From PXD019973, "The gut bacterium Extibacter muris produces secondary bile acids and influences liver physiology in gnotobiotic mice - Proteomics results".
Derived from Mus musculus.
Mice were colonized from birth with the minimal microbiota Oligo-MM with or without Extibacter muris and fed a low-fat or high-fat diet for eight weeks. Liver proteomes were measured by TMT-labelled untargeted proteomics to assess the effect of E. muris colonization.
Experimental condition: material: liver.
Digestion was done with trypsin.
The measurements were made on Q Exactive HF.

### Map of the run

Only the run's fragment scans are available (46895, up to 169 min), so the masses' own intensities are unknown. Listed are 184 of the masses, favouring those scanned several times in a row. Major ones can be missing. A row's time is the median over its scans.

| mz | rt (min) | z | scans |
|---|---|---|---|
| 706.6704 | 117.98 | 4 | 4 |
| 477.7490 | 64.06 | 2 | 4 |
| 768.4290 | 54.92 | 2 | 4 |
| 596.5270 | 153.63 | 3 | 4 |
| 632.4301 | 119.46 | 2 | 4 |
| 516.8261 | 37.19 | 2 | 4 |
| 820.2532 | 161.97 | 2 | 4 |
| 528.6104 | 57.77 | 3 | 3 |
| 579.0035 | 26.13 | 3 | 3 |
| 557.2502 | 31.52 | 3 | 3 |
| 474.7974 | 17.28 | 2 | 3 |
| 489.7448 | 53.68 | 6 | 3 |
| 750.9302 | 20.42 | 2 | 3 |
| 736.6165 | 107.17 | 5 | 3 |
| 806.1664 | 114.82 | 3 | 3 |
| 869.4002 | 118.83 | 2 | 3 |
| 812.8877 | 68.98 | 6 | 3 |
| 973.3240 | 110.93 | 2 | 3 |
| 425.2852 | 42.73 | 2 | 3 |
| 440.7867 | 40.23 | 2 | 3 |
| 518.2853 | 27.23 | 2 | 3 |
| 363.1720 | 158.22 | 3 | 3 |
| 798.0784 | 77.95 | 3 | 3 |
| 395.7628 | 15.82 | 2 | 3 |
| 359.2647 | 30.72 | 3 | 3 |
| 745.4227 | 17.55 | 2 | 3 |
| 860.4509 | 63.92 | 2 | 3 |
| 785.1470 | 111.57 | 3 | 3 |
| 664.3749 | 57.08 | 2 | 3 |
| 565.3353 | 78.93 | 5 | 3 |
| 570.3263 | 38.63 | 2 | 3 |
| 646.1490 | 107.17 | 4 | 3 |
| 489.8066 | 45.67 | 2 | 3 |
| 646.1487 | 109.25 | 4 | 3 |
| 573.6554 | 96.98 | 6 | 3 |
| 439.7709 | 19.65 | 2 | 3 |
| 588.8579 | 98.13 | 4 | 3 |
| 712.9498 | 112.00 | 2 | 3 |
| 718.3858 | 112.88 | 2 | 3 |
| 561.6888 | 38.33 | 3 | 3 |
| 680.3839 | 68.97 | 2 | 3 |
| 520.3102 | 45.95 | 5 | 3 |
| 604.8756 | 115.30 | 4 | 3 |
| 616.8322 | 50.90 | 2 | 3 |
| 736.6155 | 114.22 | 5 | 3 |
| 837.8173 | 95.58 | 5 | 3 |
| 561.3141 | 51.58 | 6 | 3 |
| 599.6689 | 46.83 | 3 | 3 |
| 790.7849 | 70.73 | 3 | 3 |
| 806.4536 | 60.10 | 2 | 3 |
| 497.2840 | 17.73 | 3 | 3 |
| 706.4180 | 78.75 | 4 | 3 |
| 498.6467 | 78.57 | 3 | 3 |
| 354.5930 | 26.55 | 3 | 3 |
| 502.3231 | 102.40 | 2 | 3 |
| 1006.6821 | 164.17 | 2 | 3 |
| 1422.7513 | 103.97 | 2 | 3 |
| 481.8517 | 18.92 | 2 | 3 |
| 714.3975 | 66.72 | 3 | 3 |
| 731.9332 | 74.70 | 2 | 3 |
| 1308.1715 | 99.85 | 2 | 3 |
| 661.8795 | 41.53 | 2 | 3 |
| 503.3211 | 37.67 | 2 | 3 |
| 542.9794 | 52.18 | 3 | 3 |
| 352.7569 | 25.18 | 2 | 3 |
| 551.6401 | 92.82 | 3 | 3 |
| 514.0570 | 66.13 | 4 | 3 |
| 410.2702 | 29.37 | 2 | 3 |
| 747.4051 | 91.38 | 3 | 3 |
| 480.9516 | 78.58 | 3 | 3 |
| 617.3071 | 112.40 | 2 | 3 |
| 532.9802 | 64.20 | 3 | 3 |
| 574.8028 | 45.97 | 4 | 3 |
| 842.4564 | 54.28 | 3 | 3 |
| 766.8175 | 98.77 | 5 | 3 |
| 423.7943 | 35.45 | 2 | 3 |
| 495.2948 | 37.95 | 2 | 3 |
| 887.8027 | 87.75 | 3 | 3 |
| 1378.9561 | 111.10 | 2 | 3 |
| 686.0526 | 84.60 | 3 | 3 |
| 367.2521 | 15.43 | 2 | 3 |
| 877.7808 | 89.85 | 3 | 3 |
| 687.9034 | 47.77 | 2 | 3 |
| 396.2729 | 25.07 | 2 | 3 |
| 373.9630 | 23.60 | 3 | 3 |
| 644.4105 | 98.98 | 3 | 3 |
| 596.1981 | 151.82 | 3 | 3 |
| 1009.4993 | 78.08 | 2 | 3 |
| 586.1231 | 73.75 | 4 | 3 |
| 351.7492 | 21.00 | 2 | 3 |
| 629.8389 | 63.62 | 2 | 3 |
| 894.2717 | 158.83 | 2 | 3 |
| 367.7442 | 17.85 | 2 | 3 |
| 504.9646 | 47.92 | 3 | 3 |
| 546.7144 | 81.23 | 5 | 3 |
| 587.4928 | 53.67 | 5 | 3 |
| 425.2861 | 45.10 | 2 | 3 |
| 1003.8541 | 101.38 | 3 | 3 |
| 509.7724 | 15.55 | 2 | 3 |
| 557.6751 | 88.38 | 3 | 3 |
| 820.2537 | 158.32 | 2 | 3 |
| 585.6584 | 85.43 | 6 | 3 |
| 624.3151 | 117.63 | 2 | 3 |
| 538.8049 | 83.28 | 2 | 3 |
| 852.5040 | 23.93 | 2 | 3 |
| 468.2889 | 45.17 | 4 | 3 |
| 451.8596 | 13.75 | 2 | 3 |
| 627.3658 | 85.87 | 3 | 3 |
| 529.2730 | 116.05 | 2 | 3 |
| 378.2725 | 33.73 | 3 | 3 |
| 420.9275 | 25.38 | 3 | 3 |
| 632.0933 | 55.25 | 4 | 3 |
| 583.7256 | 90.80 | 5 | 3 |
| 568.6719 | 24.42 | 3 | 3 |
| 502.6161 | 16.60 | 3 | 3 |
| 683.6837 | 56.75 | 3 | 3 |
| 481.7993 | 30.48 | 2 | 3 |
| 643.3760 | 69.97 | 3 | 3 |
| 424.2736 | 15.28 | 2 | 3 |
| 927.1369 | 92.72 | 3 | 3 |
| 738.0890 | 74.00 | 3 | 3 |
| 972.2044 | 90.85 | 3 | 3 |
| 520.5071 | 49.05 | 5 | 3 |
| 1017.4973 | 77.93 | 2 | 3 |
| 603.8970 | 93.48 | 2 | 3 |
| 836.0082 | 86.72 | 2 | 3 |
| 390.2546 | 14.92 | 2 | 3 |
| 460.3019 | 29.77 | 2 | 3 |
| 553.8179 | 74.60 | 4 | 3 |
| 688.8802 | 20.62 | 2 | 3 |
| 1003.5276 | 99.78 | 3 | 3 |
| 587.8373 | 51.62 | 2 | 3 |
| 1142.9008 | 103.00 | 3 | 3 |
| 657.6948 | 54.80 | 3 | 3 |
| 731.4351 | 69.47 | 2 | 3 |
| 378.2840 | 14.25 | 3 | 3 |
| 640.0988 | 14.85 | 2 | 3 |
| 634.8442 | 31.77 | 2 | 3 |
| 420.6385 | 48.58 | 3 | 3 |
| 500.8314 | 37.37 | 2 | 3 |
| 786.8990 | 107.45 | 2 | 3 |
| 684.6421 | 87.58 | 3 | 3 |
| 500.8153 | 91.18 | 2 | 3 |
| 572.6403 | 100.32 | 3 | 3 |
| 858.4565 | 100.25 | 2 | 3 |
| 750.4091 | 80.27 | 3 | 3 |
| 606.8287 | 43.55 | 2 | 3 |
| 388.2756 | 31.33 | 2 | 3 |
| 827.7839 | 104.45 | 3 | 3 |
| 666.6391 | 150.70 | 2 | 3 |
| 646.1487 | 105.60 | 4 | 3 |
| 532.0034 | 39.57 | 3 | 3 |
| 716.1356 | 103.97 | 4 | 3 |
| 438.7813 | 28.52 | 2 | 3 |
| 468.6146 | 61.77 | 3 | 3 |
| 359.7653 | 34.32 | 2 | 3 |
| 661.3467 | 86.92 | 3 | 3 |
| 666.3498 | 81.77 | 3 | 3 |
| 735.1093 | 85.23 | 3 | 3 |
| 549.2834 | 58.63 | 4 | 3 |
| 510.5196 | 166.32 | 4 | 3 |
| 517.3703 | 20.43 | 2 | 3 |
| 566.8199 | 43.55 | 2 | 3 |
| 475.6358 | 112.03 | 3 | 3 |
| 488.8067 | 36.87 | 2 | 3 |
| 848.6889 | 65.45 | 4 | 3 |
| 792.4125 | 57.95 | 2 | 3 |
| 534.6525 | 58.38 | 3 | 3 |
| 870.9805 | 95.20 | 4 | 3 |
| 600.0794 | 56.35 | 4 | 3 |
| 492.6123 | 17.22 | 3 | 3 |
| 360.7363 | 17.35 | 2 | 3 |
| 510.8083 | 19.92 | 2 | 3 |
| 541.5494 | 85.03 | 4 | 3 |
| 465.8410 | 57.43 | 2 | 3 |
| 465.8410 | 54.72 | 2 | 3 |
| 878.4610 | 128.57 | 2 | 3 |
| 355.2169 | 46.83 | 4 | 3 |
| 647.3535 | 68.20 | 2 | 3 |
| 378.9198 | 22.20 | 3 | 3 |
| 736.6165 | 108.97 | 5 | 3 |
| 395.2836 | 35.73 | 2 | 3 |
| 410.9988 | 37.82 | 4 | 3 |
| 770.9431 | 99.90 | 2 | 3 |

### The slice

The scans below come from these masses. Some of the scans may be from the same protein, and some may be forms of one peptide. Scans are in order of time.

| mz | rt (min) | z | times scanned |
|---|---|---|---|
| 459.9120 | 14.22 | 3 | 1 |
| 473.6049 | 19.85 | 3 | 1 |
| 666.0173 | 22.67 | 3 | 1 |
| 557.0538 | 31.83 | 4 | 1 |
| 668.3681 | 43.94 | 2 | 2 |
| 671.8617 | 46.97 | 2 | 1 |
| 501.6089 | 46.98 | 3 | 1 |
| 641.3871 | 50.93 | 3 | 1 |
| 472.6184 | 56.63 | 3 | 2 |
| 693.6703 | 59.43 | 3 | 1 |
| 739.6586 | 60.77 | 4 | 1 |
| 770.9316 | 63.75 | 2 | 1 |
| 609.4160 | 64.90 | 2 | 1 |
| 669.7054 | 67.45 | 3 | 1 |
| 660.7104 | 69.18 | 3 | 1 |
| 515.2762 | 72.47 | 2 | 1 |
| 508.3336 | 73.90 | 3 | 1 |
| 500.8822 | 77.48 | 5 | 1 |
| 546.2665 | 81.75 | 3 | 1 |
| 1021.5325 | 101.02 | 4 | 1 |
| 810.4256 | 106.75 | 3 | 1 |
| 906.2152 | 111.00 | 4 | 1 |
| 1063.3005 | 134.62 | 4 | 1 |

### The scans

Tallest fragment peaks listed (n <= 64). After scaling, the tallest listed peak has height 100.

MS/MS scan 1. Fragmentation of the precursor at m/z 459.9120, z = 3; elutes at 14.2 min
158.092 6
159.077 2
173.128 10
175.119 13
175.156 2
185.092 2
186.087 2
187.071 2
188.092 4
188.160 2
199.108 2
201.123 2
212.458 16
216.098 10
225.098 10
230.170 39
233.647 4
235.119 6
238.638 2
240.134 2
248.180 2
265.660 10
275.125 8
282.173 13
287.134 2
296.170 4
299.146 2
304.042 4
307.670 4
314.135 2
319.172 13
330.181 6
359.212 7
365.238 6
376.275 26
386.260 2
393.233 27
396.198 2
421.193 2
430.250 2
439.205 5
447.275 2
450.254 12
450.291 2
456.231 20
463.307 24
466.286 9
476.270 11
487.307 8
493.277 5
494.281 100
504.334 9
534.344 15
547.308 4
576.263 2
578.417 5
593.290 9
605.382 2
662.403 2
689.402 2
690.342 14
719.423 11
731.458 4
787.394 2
Candidate peptides:
#1 (tmt)-YTPPPHHSGR | 99%
From: NADH dehydrogenase [ubiquinone] iron-sulfur protein 5 (Ndufs5, Q99LY9)
Peak assignments: b2 at 494.281; tag ion at 230.170; b1 at 393.233; y4 at 456.231; y6 at 690.342; y1 at 175.119; y3 at 319.172; b2-H2O at 476.270; HS internal at 225.098; y5 at 593.290; a2 at 466.286; HH internal at 275.125; a1 at 365.238; PH internal at 235.119; y1-NH3 at 158.092; y4-NH3 at 439.205; TP internal at 199.108; y7 at 787.394; y5-NH3 at 576.263

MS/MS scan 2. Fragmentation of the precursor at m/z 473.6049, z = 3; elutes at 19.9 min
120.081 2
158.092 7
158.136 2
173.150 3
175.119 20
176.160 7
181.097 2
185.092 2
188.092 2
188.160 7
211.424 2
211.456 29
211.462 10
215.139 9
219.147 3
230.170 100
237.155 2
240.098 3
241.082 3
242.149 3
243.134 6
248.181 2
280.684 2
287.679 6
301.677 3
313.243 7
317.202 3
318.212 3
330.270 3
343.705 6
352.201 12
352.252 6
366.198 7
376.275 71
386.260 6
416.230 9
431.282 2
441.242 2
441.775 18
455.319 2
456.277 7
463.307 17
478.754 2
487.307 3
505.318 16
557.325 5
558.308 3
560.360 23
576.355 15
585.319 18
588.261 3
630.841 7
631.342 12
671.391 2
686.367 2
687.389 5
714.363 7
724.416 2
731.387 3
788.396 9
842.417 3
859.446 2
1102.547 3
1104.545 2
Candidate peptides:
#1 (tmt)-SREEQPSK(tmt) | 99%
From: Small ribosomal subunit protein bS1m (Mrps28, Q9CY16)
Peak assignments: tag ion at 230.170; y1 at 376.275; y3 at 560.360; b3-NH3 at 585.319; y2 at 463.307; b4-NH3 at 714.363; b2-NH3 at 456.277; b4^2+ at 366.198; b5-NH3 at 842.417; b4 at 731.387; b1 at 317.202; b3^2+ at 301.677; b6^2+ at 478.754; y4-NH3 at 671.391; y3^2+ at 280.684; b5 at 859.446; b2^2+ at 237.155

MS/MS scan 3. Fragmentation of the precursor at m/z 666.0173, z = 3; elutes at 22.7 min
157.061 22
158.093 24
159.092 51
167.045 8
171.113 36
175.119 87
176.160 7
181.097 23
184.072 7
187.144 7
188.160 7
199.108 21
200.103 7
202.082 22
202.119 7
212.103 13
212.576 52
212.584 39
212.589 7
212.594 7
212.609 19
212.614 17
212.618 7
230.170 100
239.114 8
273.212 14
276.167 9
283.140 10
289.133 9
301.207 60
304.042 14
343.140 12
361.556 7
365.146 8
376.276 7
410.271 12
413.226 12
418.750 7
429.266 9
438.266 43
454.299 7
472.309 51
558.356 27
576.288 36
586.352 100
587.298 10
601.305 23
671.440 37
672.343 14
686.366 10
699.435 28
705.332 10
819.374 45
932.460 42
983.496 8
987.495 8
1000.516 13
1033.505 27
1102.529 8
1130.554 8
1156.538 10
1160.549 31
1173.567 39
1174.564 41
Candidate peptides:
#1 K(tmt)NNIHC(cam)NTIAPNAGSR | 45%
#2 (tmt)-KNNIHC(cam)NTIAPNAGSR | 45%
From: Peroxisomal multifunctional enzyme type 2 (Hsd17b4, P51660)
Peak assignments, taking the likeliest candidate: tag ion at 230.170; b3 at 586.352; y1 at 175.119; b2 at 472.309; a4 at 671.440; y11 at 1160.549; b4 at 699.435; a3 at 558.356; y1-NH3 at 158.093; y6 at 601.305; y7 at 672.343; y10 at 1000.516; APN internal at 283.140; y10-NH3 at 983.496; b2-H2O at 454.299; b5^2+ at 418.750

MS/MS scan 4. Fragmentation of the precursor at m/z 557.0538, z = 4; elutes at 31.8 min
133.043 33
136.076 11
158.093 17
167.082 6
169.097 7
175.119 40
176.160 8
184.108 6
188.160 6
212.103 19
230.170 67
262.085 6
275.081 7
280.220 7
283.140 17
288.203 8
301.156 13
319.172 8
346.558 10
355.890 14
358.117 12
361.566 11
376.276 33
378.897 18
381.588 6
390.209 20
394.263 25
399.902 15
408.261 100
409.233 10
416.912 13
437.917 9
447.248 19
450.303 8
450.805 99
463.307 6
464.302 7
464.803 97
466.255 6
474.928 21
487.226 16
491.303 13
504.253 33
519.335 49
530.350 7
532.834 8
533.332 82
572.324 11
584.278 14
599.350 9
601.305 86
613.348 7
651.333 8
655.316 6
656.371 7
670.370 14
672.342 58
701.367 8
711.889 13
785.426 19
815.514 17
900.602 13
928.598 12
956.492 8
Candidate peptides:
#1 (tmt)-K(tmt)NNIHC(cam)NTIAPNAGSR | 99%
From: Peroxisomal multifunctional enzyme type 2 (Hsd17b4, P51660)
Peak assignments: b3^2+ at 408.261; b4^2+ at 464.803; y6 at 601.305; b5^2+ at 533.332; tag ion at 230.170; y7 at 672.342; y1 at 175.119; y5 at 504.253; imm. C(cam) at 133.043; y4 at 390.209; b7^3+ at 447.248; y8 at 785.426; PN internal at 212.103; y1-NH3 at 158.093; APN internal at 283.140; b3 at 815.514; y5-NH3 at 487.226; b7^2+ at 670.370; y6-NH3 at 584.278; b5^3+ at 355.890; y6^2+ at 301.156; b8-H2O^2+ at 711.889; a4 at 900.602; b4 at 928.598; b6^3+ at 409.233; y3 at 319.172; C(cam)N internal at 275.081; b6^2+ at 613.348; AP internal at 169.097; PN-CO internal at 184.108; y7-NH3 at 655.316

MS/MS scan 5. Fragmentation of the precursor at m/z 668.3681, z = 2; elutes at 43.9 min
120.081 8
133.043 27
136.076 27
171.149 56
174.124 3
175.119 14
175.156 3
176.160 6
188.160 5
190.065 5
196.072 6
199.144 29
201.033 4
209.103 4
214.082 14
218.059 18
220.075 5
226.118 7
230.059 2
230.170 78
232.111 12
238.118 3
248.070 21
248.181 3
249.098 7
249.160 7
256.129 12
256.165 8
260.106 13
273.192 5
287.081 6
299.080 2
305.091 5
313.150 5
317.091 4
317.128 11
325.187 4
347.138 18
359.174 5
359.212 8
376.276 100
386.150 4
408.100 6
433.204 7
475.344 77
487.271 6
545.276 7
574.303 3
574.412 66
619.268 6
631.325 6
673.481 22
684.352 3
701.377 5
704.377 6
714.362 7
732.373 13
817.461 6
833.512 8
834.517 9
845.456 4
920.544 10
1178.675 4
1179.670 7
Candidate peptides:
#1 VVGC(cam)SC(cam)VVVK(tmt) | 99%
From: Small ribosomal subunit protein eS12 (Rps12, P63323)
Peak assignments: y1 at 376.276; tag ion at 230.170; y2 at 475.344; y3 at 574.412; a2 at 171.149; b2 at 199.144; imm. C(cam) at 133.043; y4 at 673.481; C(cam)S internal at 248.070; GC(cam) internal at 218.059; SC(cam)V internal at 347.138; C(cam)V internal at 260.106; C(cam)V-CO internal at 232.111; VGC(cam) internal at 317.128; y6 at 920.544; y5 13C at 834.517; b3 at 256.165; y5 at 833.512; GC(cam)S-H2O internal at 287.081; C(cam)SC(cam) internal at 408.100; C(cam)VV internal at 359.174; GC(cam)-CO internal at 190.065; C(cam)S-CO internal at 220.075; GC(cam)S internal at 305.091; C(cam)S-H2O internal at 230.059

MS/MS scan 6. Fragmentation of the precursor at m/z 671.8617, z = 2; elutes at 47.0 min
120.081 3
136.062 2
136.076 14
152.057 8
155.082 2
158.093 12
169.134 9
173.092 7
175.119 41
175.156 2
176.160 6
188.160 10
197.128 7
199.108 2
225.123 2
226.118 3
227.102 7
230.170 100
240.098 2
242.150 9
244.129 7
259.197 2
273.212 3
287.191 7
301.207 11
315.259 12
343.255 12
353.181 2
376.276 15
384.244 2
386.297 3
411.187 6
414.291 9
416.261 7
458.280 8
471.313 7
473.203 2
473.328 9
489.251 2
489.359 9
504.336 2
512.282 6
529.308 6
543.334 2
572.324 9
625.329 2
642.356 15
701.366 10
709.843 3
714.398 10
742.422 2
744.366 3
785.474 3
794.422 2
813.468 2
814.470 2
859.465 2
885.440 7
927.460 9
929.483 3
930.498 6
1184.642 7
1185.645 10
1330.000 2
Candidate peptides:
#1 (tmt)-LDNEPEIQR | 98%
From: Peroxisomal acyl-coenzyme A oxidase 2 (Acox2, Q9QXD1)
Peak assignments: tag ion at 230.170; y1 at 175.119; y5 at 642.356; y1-NH3 at 158.093; a1 at 315.259; b1 at 343.255; b4 at 701.366; b6 at 927.460; b3 at 572.324; b2 at 458.280; y7 at 885.440; y3 at 416.261; y5-NH3 at 625.329

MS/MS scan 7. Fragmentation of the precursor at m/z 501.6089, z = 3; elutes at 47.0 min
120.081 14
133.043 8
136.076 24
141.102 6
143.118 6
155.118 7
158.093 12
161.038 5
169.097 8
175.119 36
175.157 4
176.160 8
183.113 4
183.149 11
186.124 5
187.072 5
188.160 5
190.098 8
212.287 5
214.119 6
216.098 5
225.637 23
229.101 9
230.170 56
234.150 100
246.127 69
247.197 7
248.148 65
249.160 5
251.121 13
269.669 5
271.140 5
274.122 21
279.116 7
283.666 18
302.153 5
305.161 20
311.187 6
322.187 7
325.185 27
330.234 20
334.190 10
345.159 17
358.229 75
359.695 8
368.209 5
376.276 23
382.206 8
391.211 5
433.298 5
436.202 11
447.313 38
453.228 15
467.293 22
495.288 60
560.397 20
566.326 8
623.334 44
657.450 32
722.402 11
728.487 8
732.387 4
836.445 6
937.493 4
Candidate peptides:
#1 (tmt)-QHATNVGIMFR | 99%
From: Fumarylacetoacetase (Fah, P35505)
Peak assignments: b1 at 358.229; b2^2+ at 248.148; b2 at 495.288; tag ion at 230.170; y5 at 623.334; y1 at 175.119; b4-H2O^2+ at 325.185; a2 at 467.293; y2-NH3 at 305.161; a1 at 330.234; b3^2+ at 283.666; y3 at 453.228; imm. F at 120.081; MF-CO internal at 251.121; y1-NH3 at 158.093; y3-NH3 at 436.202; y6 at 722.402; b4^2+ at 334.190; b5-H2O^2+ at 382.206; b3 at 566.326; y2 at 322.187; MF internal at 279.116; NV internal at 214.119; y7 at 836.445; b5^2+ at 391.211; TN internal at 216.098; NVG internal at 271.140; GIM internal at 302.153; NV-CO internal at 186.124

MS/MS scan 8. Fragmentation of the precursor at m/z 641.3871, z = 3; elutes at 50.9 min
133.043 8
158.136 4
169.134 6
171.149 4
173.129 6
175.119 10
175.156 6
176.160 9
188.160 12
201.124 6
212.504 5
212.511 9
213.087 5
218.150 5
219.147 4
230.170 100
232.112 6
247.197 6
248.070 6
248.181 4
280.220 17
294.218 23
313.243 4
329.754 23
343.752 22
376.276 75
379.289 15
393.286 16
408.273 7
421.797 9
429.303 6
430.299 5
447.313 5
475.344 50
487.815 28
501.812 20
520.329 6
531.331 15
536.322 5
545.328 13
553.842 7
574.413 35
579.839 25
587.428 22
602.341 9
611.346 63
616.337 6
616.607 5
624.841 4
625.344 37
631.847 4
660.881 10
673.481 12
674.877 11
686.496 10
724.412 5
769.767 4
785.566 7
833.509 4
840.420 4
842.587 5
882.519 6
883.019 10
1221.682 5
Against scan 5, this peptide measures about 586.42 Da heavier. Shared peaks include scan 5's y1, y2, y3, y4 and y5. Moved by the same mass: scan 5's b2 to 785.566 (b3 here), b3 to 842.587 (b4 here).
Candidate peptides:
#1 (tmt)-K(tmt)VVGC(cam)SC(cam)VVVK(tmt) | 99%
From: Small ribosomal subunit protein eS12 (Rps12, P63323)
Peak assignments: tag ion at 230.170; y1 at 376.276; y2 at 475.344; b7^2+ at 625.344; y3 at 574.413; b1^2+ at 294.218; b1 at 587.428; b2^2+ at 343.752; b5^2+ at 501.812; b3^2+ at 393.286; b6^2+ at 545.328; y4 at 673.481; b8^2+ at 674.877; b2 at 686.496; b4^2+ at 421.797; imm. C(cam) at 133.043; b3 at 785.566; b7-H2O^2+ at 616.337; C(cam)S internal at 248.070; b6-H2O^2+ at 536.322; b4 at 842.587; b9^2+ at 724.412; y5 at 833.509

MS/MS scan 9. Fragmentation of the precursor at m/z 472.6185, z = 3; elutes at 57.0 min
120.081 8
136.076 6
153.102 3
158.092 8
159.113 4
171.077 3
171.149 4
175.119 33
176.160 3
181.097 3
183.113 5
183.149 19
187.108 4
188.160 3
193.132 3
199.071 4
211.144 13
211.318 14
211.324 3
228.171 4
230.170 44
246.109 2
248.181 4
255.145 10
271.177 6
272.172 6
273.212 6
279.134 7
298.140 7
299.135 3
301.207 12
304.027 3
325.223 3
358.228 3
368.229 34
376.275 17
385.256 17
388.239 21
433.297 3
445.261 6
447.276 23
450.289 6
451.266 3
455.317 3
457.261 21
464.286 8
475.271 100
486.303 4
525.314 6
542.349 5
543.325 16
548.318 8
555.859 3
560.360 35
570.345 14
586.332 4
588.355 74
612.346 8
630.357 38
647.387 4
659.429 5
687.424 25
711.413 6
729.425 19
Candidate peptides:
#1 (tmt)-ASSIVVSGTPIR | 99%
From: Fumarylacetoacetase (Fah, P35505)
Peak assignments: b3 at 475.271; b4 at 588.355; tag ion at 230.170; y6 at 630.357; a4 at 560.360; y3-NH3 at 368.229; y1 at 175.119; b5 at 687.424; a3 at 447.276; b2 at 388.239; b3-H2O at 457.261; PI-CO internal at 183.149; y7 at 729.425; y3 at 385.256; y5 at 543.325; b4-H2O at 570.345; PI internal at 211.144; b1 at 301.207; y6-H2O at 612.346; y1-NH3 at 158.092; y5-H2O at 525.314; y2-NH3 at 271.177; y7-H2O at 711.413; a1 at 273.212; a5 at 659.429; VS internal at 187.108; y4 at 486.303; VS-CO internal at 159.113; y3^2+ at 193.132; SGT internal at 246.109

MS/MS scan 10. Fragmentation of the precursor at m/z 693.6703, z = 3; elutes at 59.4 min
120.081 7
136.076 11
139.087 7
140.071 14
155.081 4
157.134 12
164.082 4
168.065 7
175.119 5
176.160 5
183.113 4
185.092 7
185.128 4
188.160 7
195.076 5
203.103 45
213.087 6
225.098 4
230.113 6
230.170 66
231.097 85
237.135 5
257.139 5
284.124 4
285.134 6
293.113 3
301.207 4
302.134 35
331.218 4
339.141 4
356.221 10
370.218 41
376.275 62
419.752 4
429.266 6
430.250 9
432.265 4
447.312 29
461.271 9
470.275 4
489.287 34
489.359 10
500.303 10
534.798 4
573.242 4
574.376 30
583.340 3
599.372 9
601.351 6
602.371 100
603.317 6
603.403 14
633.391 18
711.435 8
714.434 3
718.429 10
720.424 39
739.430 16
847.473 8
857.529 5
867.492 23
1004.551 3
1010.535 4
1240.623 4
Candidate peptides: none found
Several fragments fit a peptide of similar m/z: (tmt)-TTGLHVTEYEDNLK(tmt), charge 3, m/z 693.38; its peaks: y1 at 376.275; b2 at 432.265; b3 at 489.287; y2 at 489.359; b4 at 602.371; y3 at 603.403; y4 at 718.429; b5 at 739.430; y5 at 847.473; y6 at 1010.535; y8 at 1240.623

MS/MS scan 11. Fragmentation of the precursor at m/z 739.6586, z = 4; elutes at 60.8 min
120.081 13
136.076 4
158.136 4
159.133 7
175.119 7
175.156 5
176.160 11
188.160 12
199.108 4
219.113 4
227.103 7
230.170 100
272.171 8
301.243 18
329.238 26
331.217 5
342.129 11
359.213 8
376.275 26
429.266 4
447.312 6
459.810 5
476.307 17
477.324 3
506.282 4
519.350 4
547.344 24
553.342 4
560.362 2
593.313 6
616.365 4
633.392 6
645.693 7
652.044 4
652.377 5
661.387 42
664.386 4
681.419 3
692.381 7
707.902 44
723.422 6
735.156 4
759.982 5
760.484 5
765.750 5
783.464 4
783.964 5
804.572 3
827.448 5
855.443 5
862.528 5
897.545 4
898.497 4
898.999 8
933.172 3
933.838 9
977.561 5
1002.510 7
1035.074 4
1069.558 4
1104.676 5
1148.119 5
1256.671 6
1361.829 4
Candidate peptides:
#1 (tmt)-VFANPEDC(cam)AGFGK(tmt)GENAK(tmt)K(tmt) | 99%
From: Microsomal glutathione S-transferase 1 (Mgst1, Q91VS7)
Peak assignments: tag ion at 230.170; b4 at 661.387; y1 at 376.275; b1 at 329.238; b3 at 547.344; a1 at 301.243; b2 at 476.307; imm. F at 120.081; PED internal at 342.129; b7 at 1002.510; a4 at 633.392; y6 at 1104.676; y15^3+ at 765.750; y15^2+ at 1148.119; y17^3+ at 827.448; y8^2+ 13C at 760.484; y4^2+ at 459.810; y8^2+ at 759.982; y12^3+ 13C at 652.377; y12^2+ at 977.561; y11^2+ at 897.545; y13^2+ at 1035.074; a3 at 519.350; y12^3+ at 652.044; parent-H2O^4+ at 735.156; y3 at 804.572

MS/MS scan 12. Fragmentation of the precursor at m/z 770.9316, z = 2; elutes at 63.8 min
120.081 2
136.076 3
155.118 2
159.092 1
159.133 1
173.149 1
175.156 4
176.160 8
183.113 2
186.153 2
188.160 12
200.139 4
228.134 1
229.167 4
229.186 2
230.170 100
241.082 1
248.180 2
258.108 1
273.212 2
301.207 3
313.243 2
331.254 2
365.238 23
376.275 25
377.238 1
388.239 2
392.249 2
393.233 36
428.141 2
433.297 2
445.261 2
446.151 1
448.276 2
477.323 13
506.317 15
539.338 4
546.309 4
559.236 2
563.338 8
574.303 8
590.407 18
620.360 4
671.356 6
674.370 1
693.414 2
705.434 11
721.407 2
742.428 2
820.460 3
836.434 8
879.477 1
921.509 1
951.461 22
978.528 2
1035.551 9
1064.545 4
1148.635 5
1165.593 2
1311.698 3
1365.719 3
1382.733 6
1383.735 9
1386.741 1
Candidate peptides:
#1 (tmt)-YLGGTDDLTK(tmt) | 99%
From: Carboxylesterase 1D (Ces1d, Q8VCT4)
Peak assignments: tag ion at 230.170; b1 at 393.233; y1 at 376.275; a1 at 365.238; b7 at 951.461; y3 at 590.407; b2 at 506.317; y2 at 477.323; y4 at 705.434; y8 at 1035.551; b6 at 836.434; b3 at 563.338; y9 at 1148.635; b4 at 620.360; b8 at 1064.545; imm. Y at 136.076; y5 at 820.460; y7 at 978.528; b5 at 721.407; b9 at 1165.593; a5 at 693.414; y6 at 921.509; LGG internal at 228.134

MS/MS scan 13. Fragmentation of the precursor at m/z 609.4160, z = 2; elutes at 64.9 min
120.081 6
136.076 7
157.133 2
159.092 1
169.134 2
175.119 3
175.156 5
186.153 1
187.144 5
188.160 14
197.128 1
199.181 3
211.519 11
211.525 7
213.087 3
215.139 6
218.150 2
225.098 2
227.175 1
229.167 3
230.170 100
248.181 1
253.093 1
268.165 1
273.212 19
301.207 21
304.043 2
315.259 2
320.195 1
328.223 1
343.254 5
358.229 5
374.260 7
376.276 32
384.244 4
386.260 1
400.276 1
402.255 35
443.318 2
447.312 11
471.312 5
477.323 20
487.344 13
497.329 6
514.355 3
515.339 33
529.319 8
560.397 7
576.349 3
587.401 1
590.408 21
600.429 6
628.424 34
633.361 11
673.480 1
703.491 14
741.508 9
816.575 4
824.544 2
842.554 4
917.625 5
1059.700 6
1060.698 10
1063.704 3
Candidate peptides:
#1 (tmt)-ATIILTK(tmt) | 99%
From: Microsomal glutathione S-transferase 1 (Mgst1, Q91VS7)
Peak assignments: tag ion at 230.170; b2 at 402.255; b4 at 628.424; b3 at 515.339; y1 at 376.276; y3 at 590.408; b1 at 301.207; y2 at 477.323; a1 at 273.212; y4 at 703.491; a3 at 487.344; b5 at 741.508; a2 at 374.260; TI internal at 215.139; b3-H2O at 497.329; a4 at 600.429; y6 at 917.625; TI-CO internal at 187.144; y5 at 816.575; b2-H2O at 384.244; b6 at 842.554; II-CO internal at 199.181; b6-H2O at 824.544; TII internal at 328.223; TI-H2O internal at 197.128; y5-NH3^2+ at 400.276; II internal at 227.175

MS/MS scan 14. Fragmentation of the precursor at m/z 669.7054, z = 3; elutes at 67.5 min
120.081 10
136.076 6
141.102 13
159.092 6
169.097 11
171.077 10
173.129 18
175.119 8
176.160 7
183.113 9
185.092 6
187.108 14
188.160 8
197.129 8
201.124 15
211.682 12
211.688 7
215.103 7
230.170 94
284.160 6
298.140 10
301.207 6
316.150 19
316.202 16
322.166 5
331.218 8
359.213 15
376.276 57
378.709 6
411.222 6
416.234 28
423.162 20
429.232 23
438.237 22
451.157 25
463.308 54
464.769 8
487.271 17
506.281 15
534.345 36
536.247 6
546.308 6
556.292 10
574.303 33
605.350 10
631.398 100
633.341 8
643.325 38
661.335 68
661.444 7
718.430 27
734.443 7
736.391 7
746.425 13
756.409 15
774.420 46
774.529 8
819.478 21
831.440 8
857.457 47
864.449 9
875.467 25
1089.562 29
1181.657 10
Candidate peptides:
#1 (tmt)-ADASSLTVDVTSPASK(tmt) | 99%
From: Golgi reassembly-stacking protein 2 (Gorasp2, Q99JX3)
Peak assignments: y4 at 631.398; tag ion at 230.170; b5 at 661.335; y1 at 376.276; y2 at 463.308; b7-H2O at 857.457; b6 at 774.420; b5-H2O at 643.325; y3 at 534.345; b4 at 574.303; b9 at 1089.562; b2 at 416.234; y5 at 718.430; b7 at 875.467; LTVD internal at 429.232; y6 at 819.478; TVD internal at 316.150; SL-CO internal at 173.129; b3 at 487.271; y4^2+ at 316.202; b6-H2O at 756.409; SL internal at 201.124; VD-CO internal at 187.108; PA-CO internal at 141.102; a6 at 746.425; PA internal at 169.097; b4-H2O at 556.292; TVD-H2O internal at 298.140; SL-H2O internal at 183.113; a5 at 633.341; VD internal at 215.103; a4 at 546.308; b1 at 301.207; SP internal at 185.092

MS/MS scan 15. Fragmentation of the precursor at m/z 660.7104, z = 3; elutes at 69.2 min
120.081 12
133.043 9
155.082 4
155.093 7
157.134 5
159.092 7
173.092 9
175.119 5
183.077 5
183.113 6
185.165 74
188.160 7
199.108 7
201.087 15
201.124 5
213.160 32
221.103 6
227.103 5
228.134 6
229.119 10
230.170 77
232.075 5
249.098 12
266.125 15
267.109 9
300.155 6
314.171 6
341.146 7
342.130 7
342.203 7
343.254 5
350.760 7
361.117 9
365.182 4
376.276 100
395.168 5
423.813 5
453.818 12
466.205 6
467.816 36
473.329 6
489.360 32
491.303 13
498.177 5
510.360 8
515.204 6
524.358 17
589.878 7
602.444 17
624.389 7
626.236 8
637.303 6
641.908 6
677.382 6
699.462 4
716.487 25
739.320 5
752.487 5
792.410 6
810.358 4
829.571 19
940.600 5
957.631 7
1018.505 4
Candidate peptides:
#1 LVEALC(cam)AEHQINLIK(tmt) | 99%
From: Small ribosomal subunit protein eS12 (Rps12, P63323)
Peak assignments: y1 at 376.276; tag ion at 230.170; a2 at 185.165; y2 at 489.360; b2 at 213.160; y4 at 716.487; y5 at 829.571; y3 at 602.444; EA internal at 201.087; HQ internal at 266.125; EH-H2O internal at 249.098; VE internal at 229.119; C(cam)AE internal at 361.117; imm. C(cam) at 133.043; EA-CO internal at 173.092; EH internal at 267.109; y6 at 957.631; b3 at 342.203; IN internal at 228.134; VEA internal at 300.155; AEHQ internal at 466.205; EAL internal at 314.171; EA-H2O internal at 183.077; C(cam)AEH internal at 498.177; VE-CO internal at 201.124; y6-NH3 at 940.600; C(cam)A internal at 232.075; EHQ internal at 395.168; y4-NH3 at 699.462

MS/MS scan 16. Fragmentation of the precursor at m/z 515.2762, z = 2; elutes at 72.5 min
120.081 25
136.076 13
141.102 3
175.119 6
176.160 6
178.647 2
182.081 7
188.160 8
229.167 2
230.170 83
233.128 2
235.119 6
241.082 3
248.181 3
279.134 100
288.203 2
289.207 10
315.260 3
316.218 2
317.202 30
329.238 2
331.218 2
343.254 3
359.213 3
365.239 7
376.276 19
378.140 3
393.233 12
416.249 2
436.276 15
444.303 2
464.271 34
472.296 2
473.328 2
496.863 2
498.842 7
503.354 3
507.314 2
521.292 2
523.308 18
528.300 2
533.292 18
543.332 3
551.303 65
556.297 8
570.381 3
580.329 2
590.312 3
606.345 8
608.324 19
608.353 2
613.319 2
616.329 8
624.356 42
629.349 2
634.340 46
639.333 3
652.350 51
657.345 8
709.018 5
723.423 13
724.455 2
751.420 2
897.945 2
Candidate peptides:
#1 (tmt)-SFSTVPY | 95%
From: Carboxylesterase 1D (Ces1d, Q8VCT4)
Peak assignments: y2 at 279.134; tag ion at 230.170; b3 at 551.303; b4 at 652.350; b4-H2O at 634.340; a4 at 624.356; b2 at 464.271; b1 at 317.202; imm. F at 120.081; a3 at 523.308; b3-H2O at 533.292; a2 at 436.276; a5 at 723.423; imm. Y at 136.076; a1 at 289.207; y1 at 182.081; b5 at 751.420

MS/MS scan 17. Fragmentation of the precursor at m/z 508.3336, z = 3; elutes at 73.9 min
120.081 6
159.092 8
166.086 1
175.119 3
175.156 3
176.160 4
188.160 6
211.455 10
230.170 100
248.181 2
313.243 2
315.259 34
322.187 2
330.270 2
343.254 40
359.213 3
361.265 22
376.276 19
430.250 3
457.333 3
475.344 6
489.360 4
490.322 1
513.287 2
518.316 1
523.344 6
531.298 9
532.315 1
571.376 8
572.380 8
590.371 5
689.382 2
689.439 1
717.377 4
Candidate peptides: unassigned

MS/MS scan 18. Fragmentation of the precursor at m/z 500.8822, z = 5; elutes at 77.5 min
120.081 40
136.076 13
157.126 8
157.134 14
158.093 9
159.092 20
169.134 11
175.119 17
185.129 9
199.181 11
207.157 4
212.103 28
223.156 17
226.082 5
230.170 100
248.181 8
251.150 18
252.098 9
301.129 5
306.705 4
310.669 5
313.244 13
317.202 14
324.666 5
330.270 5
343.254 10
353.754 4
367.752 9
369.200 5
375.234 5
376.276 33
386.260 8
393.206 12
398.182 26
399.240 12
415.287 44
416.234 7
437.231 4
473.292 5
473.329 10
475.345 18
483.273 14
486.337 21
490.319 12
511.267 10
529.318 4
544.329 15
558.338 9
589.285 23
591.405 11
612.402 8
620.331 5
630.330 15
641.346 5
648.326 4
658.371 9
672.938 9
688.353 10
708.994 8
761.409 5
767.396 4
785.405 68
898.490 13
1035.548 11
Candidate peptides:
#1 GK(tmt)ENALLPNWLHLPVGYHGR | 99%
From: Fumarylacetoacetase (Fah, P35505)
Peak assignments: tag ion at 230.170; y7 at 785.405; b2 at 415.287; PNW internal at 398.182; y5 at 589.285; imm. W at 159.092; y1 at 175.119; b3 at 544.329; imm. Y at 136.076; y8 at 898.490; y7^2+ at 393.206; y9 at 1035.548; LPNW internal at 511.267; y6 at 688.353; b4 at 658.371; y1-NH3 at 158.093; b4-NH3 at 641.346; y3 at 369.200; PNWLHL internal at 761.409; PNWLH internal at 648.326; WLH internal at 437.231

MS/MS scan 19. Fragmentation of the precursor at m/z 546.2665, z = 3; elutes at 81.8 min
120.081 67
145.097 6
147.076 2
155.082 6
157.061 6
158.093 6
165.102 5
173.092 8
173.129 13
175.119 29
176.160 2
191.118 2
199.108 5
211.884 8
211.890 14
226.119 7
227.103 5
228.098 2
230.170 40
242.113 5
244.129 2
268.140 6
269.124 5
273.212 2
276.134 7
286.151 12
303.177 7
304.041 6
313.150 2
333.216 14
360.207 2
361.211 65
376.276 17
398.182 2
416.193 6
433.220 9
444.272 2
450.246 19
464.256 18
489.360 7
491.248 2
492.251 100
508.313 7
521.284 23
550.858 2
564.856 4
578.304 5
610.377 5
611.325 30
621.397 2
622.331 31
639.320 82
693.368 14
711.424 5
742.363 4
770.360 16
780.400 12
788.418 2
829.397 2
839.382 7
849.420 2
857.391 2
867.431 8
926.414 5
Candidate peptides:
#1 (tmt)-MMFMSSATAFQR | 99%
From: Microsomal glutathione S-transferase 1 (Mgst1, Q91VS7)
Peak assignments: b2 at 492.251; b3 at 639.320; imm. F at 120.081; b1 at 361.211; tag ion at 230.170; y5 at 622.331; a3 at 611.325; y1 at 175.119; y4 at 521.284; y3 at 450.246; a2 at 464.256; b4 at 770.360; a1 at 333.216; y6 at 693.368; y2-NH3 at 286.151; y7 at 780.400; y3-NH3 at 433.220; AT internal at 173.092; y8 at 867.431; FQ internal at 276.134; b5-H2O at 839.382; y2 at 303.177; ATA-H2O internal at 226.119; AT-CO internal at 145.097; y1-NH3 at 158.093; AT-H2O internal at 155.082; b6-H2O at 926.414; a4 at 742.363; ATA internal at 244.129; y8-H2O at 849.420; a5 at 829.397; b5 at 857.391

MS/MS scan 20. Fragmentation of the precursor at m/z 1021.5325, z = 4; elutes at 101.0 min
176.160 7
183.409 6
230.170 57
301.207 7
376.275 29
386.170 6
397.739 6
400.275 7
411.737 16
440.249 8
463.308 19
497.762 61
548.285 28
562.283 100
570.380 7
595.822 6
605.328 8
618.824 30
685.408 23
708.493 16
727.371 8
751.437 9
Candidate peptides:
#1 (tmt)-AVIGDHGDEIFSVFGSPFLK(tmt)DGASEEETNLSK(tmt) | 90%
From: Carboxylesterase 1D (Ces1d, Q8VCT4)
Peak assignments: b9^2+ at 562.283; b8^2+ at 497.762; tag ion at 230.170; b10^2+ at 618.824; y1 at 376.275; b5 at 685.408; y2 at 463.308; b6^2+ at 411.737; b7^2+ at 440.249; b1 at 301.207; b4 at 570.380; b2 at 400.275

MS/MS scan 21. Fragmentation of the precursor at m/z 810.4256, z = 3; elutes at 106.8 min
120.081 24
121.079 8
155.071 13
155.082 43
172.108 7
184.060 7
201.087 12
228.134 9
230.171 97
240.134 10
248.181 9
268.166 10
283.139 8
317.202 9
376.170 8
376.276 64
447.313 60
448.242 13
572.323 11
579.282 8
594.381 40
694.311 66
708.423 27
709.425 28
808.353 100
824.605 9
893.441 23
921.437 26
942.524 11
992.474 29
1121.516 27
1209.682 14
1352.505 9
Candidate peptides:
#1 (tmt)-SMMN(deam)GGLAEVPGLSFNFAK(tmt) | 99%
From: Peroxisomal multifunctional enzyme type 2 (Hsd17b4, P51660)
Peak assignments: b6 at 808.353; tag ion at 230.171; b4 at 694.311; y1 at 376.276; y2 at 447.313; PG internal at 155.082; y3 at 594.381; b8 at 992.474; y4 at 708.423; b9 at 1121.516; b7 at 921.437; imm. F at 120.081; a7 at 893.441; y9 at 1209.682; b2 at 448.242; AE internal at 201.087; y6 at 942.524; PGL internal at 268.166; b1 at 317.202; GGL internal at 228.134; b3 at 579.282

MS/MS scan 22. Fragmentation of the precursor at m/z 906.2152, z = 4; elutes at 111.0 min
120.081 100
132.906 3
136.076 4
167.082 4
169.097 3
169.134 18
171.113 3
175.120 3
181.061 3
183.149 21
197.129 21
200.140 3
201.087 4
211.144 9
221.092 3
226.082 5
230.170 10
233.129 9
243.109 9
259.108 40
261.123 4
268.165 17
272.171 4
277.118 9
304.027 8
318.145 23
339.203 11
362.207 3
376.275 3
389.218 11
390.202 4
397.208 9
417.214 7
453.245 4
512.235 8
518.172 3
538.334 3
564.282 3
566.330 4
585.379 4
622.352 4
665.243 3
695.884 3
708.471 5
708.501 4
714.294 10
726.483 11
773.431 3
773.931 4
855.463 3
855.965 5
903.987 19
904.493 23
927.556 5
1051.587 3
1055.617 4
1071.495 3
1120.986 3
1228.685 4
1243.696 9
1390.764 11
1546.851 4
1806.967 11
Candidate peptides:
#1 (ac)-SFIPVAEDSDFPIQNLPYGVFSTQSNPK(tmt)PR | 90%
From: Fumarylacetoacetase (Fah, P35505)
Peak assignments: imm. F at 120.081; b2-H2O at 259.108; y14^2+ 13C at 904.493; PYG internal at 318.145; PV internal at 197.129; IP-CO internal at 183.149; y14^2+ at 903.987; PV-CO internal at 169.134; PVA internal at 268.165; y10 at 1390.764; y4 at 726.483; y14 at 1806.967; PIQ internal at 339.203; tag ion at 230.170; b2 at 277.118; y9 at 1243.696; QN internal at 243.109; IP internal at 211.144; PY-CO internal at 233.129; PVAE internal at 397.208; PVAED internal at 512.235; PYGV internal at 417.214; y13^2+ 13C at 855.965; y4-H2O at 708.471; y6 at 927.556; y12 at 1546.851; PIQNL internal at 566.330; PY internal at 261.123; PIQN internal at 453.245; imm. Y at 136.076; y12^2+ at 773.931; y2 at 272.171; y9^2+ at 622.352; b3 at 390.202; y7 at 1055.617; AE internal at 201.087; y13^2+ at 855.463; PYGVF internal at 564.282; a3 at 362.207; VA internal at 171.113; y10^2+ at 695.884; YG internal at 221.092; y1 at 175.120

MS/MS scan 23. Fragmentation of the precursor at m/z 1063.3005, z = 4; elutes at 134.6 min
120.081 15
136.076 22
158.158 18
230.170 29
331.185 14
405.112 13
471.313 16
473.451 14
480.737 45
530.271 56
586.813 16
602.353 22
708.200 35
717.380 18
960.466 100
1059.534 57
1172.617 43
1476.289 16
Candidate peptides:
#1 (tmt)-QLMDNEVLMAFTSYATIILTK(tmt)MMFMSSATAFQR with an M+1 precursor | 60%
From: Microsomal glutathione S-transferase 1 (Mgst1, Q91VS7), if the peptide is right
Peak assignments: b6 at 960.466; b7 at 1059.534; b8 at 1172.617; tag ion at 230.170; imm. Y at 136.076; b3 at 602.353; b4 at 717.380; b2 at 471.313; imm. F at 120.081

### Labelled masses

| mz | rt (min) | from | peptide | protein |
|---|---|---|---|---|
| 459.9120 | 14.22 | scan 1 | (tmt)-YTPPPHHSGR | Ndufs5 |
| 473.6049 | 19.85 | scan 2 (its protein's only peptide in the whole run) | (tmt)-SREEQPSK(tmt) | Mrps28 (rests on one peptide) |
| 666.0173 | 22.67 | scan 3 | K(tmt)NNIHC(cam)NTIAPNAGSR (site uncertain) | Hsd17b4 |
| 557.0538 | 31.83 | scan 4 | (tmt)-K(tmt)NNIHC(cam)NTIAPNAGSR | Hsd17b4 |
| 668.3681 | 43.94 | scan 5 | VVGC(cam)SC(cam)VVVK(tmt) | Rps12 |
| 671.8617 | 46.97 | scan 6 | (tmt)-LDNEPEIQR | Acox2 |
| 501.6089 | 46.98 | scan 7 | (tmt)-QHATNVGIMFR | Fah |
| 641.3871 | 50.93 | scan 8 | (tmt)-K(tmt)VVGC(cam)SC(cam)VVVK(tmt) | Rps12 |
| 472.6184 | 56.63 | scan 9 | (tmt)-ASSIVVSGTPIR | Fah |
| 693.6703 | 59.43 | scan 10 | unlabelled | - |
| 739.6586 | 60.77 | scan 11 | (tmt)-VFANPEDC(cam)AGFGK(tmt)GENAK(tmt)K(tmt) | Mgst1 |
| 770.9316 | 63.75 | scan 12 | (tmt)-YLGGTDDLTK(tmt) | Ces1d |
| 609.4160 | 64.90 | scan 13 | (tmt)-ATIILTK(tmt) | Mgst1 |
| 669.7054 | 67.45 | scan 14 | (tmt)-ADASSLTVDVTSPASK(tmt) | Gorasp2 |
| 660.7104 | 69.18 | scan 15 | LVEALC(cam)AEHQINLIK(tmt) | Rps12 |
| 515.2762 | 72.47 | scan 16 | (tmt)-SFSTVPY | Ces1d |
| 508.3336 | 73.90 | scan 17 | unlabelled | - |
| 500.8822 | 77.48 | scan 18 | GK(tmt)ENALLPNWLHLPVGYHGR | Fah |
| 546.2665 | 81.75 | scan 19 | (tmt)-MMFMSSATAFQR | Mgst1 |
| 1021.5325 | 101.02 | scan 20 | (tmt)-AVIGDHGDEIFSVFGSPFLK(tmt)DGASEEETNLSK(tmt) | Ces1d |
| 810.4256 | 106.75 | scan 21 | (tmt)-SMMN(deam)GGLAEVPGLSFNFAK(tmt) | Hsd17b4 |
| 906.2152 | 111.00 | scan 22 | (ac)-SFIPVAEDSDFPIQNLPYGVFSTQSNPK(tmt)PR | Fah |
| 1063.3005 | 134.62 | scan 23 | (tmt)-QLMDNEVLMAFTSYATIILTK(tmt)MMFMSSATAFQR with an M+1 precursor (uncertain) | Mgst1, if the peptide is right |

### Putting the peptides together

- Scans 3, 4 and 21: 2 peptides of Peroxisomal multifunctional enzyme type 2 (Hsd17b4, P51660). These scans cover residues 184-199 and 384-402 of its 735 residues.
- Scans 5, 8 and 15: 3 peptides of Small ribosomal subunit protein eS12 (Rps12, P63323). These scans cover residues 64-78 and 102-112 of its 132 residues.
- Scans 7, 9, 18 and 22: 4 peptides of Fumarylacetoacetase (Fah, P35505). These scans cover residues 2-31 and 132-174 of its 419 residues.
- Scans 11, 13 and 19: 3 peptides of Microsomal glutathione S-transferase 1 (Mgst1, Q91VS7). These scans cover residues 20-38 and 43-61 of its 155 residues. Scan 23 may belong here too.
- Scans 12, 16 and 20: 3 peptides of Carboxylesterase 1D (Ces1d, Q8VCT4). These scans cover residues 339-345, 401-410 and 461-492 of its 565 residues.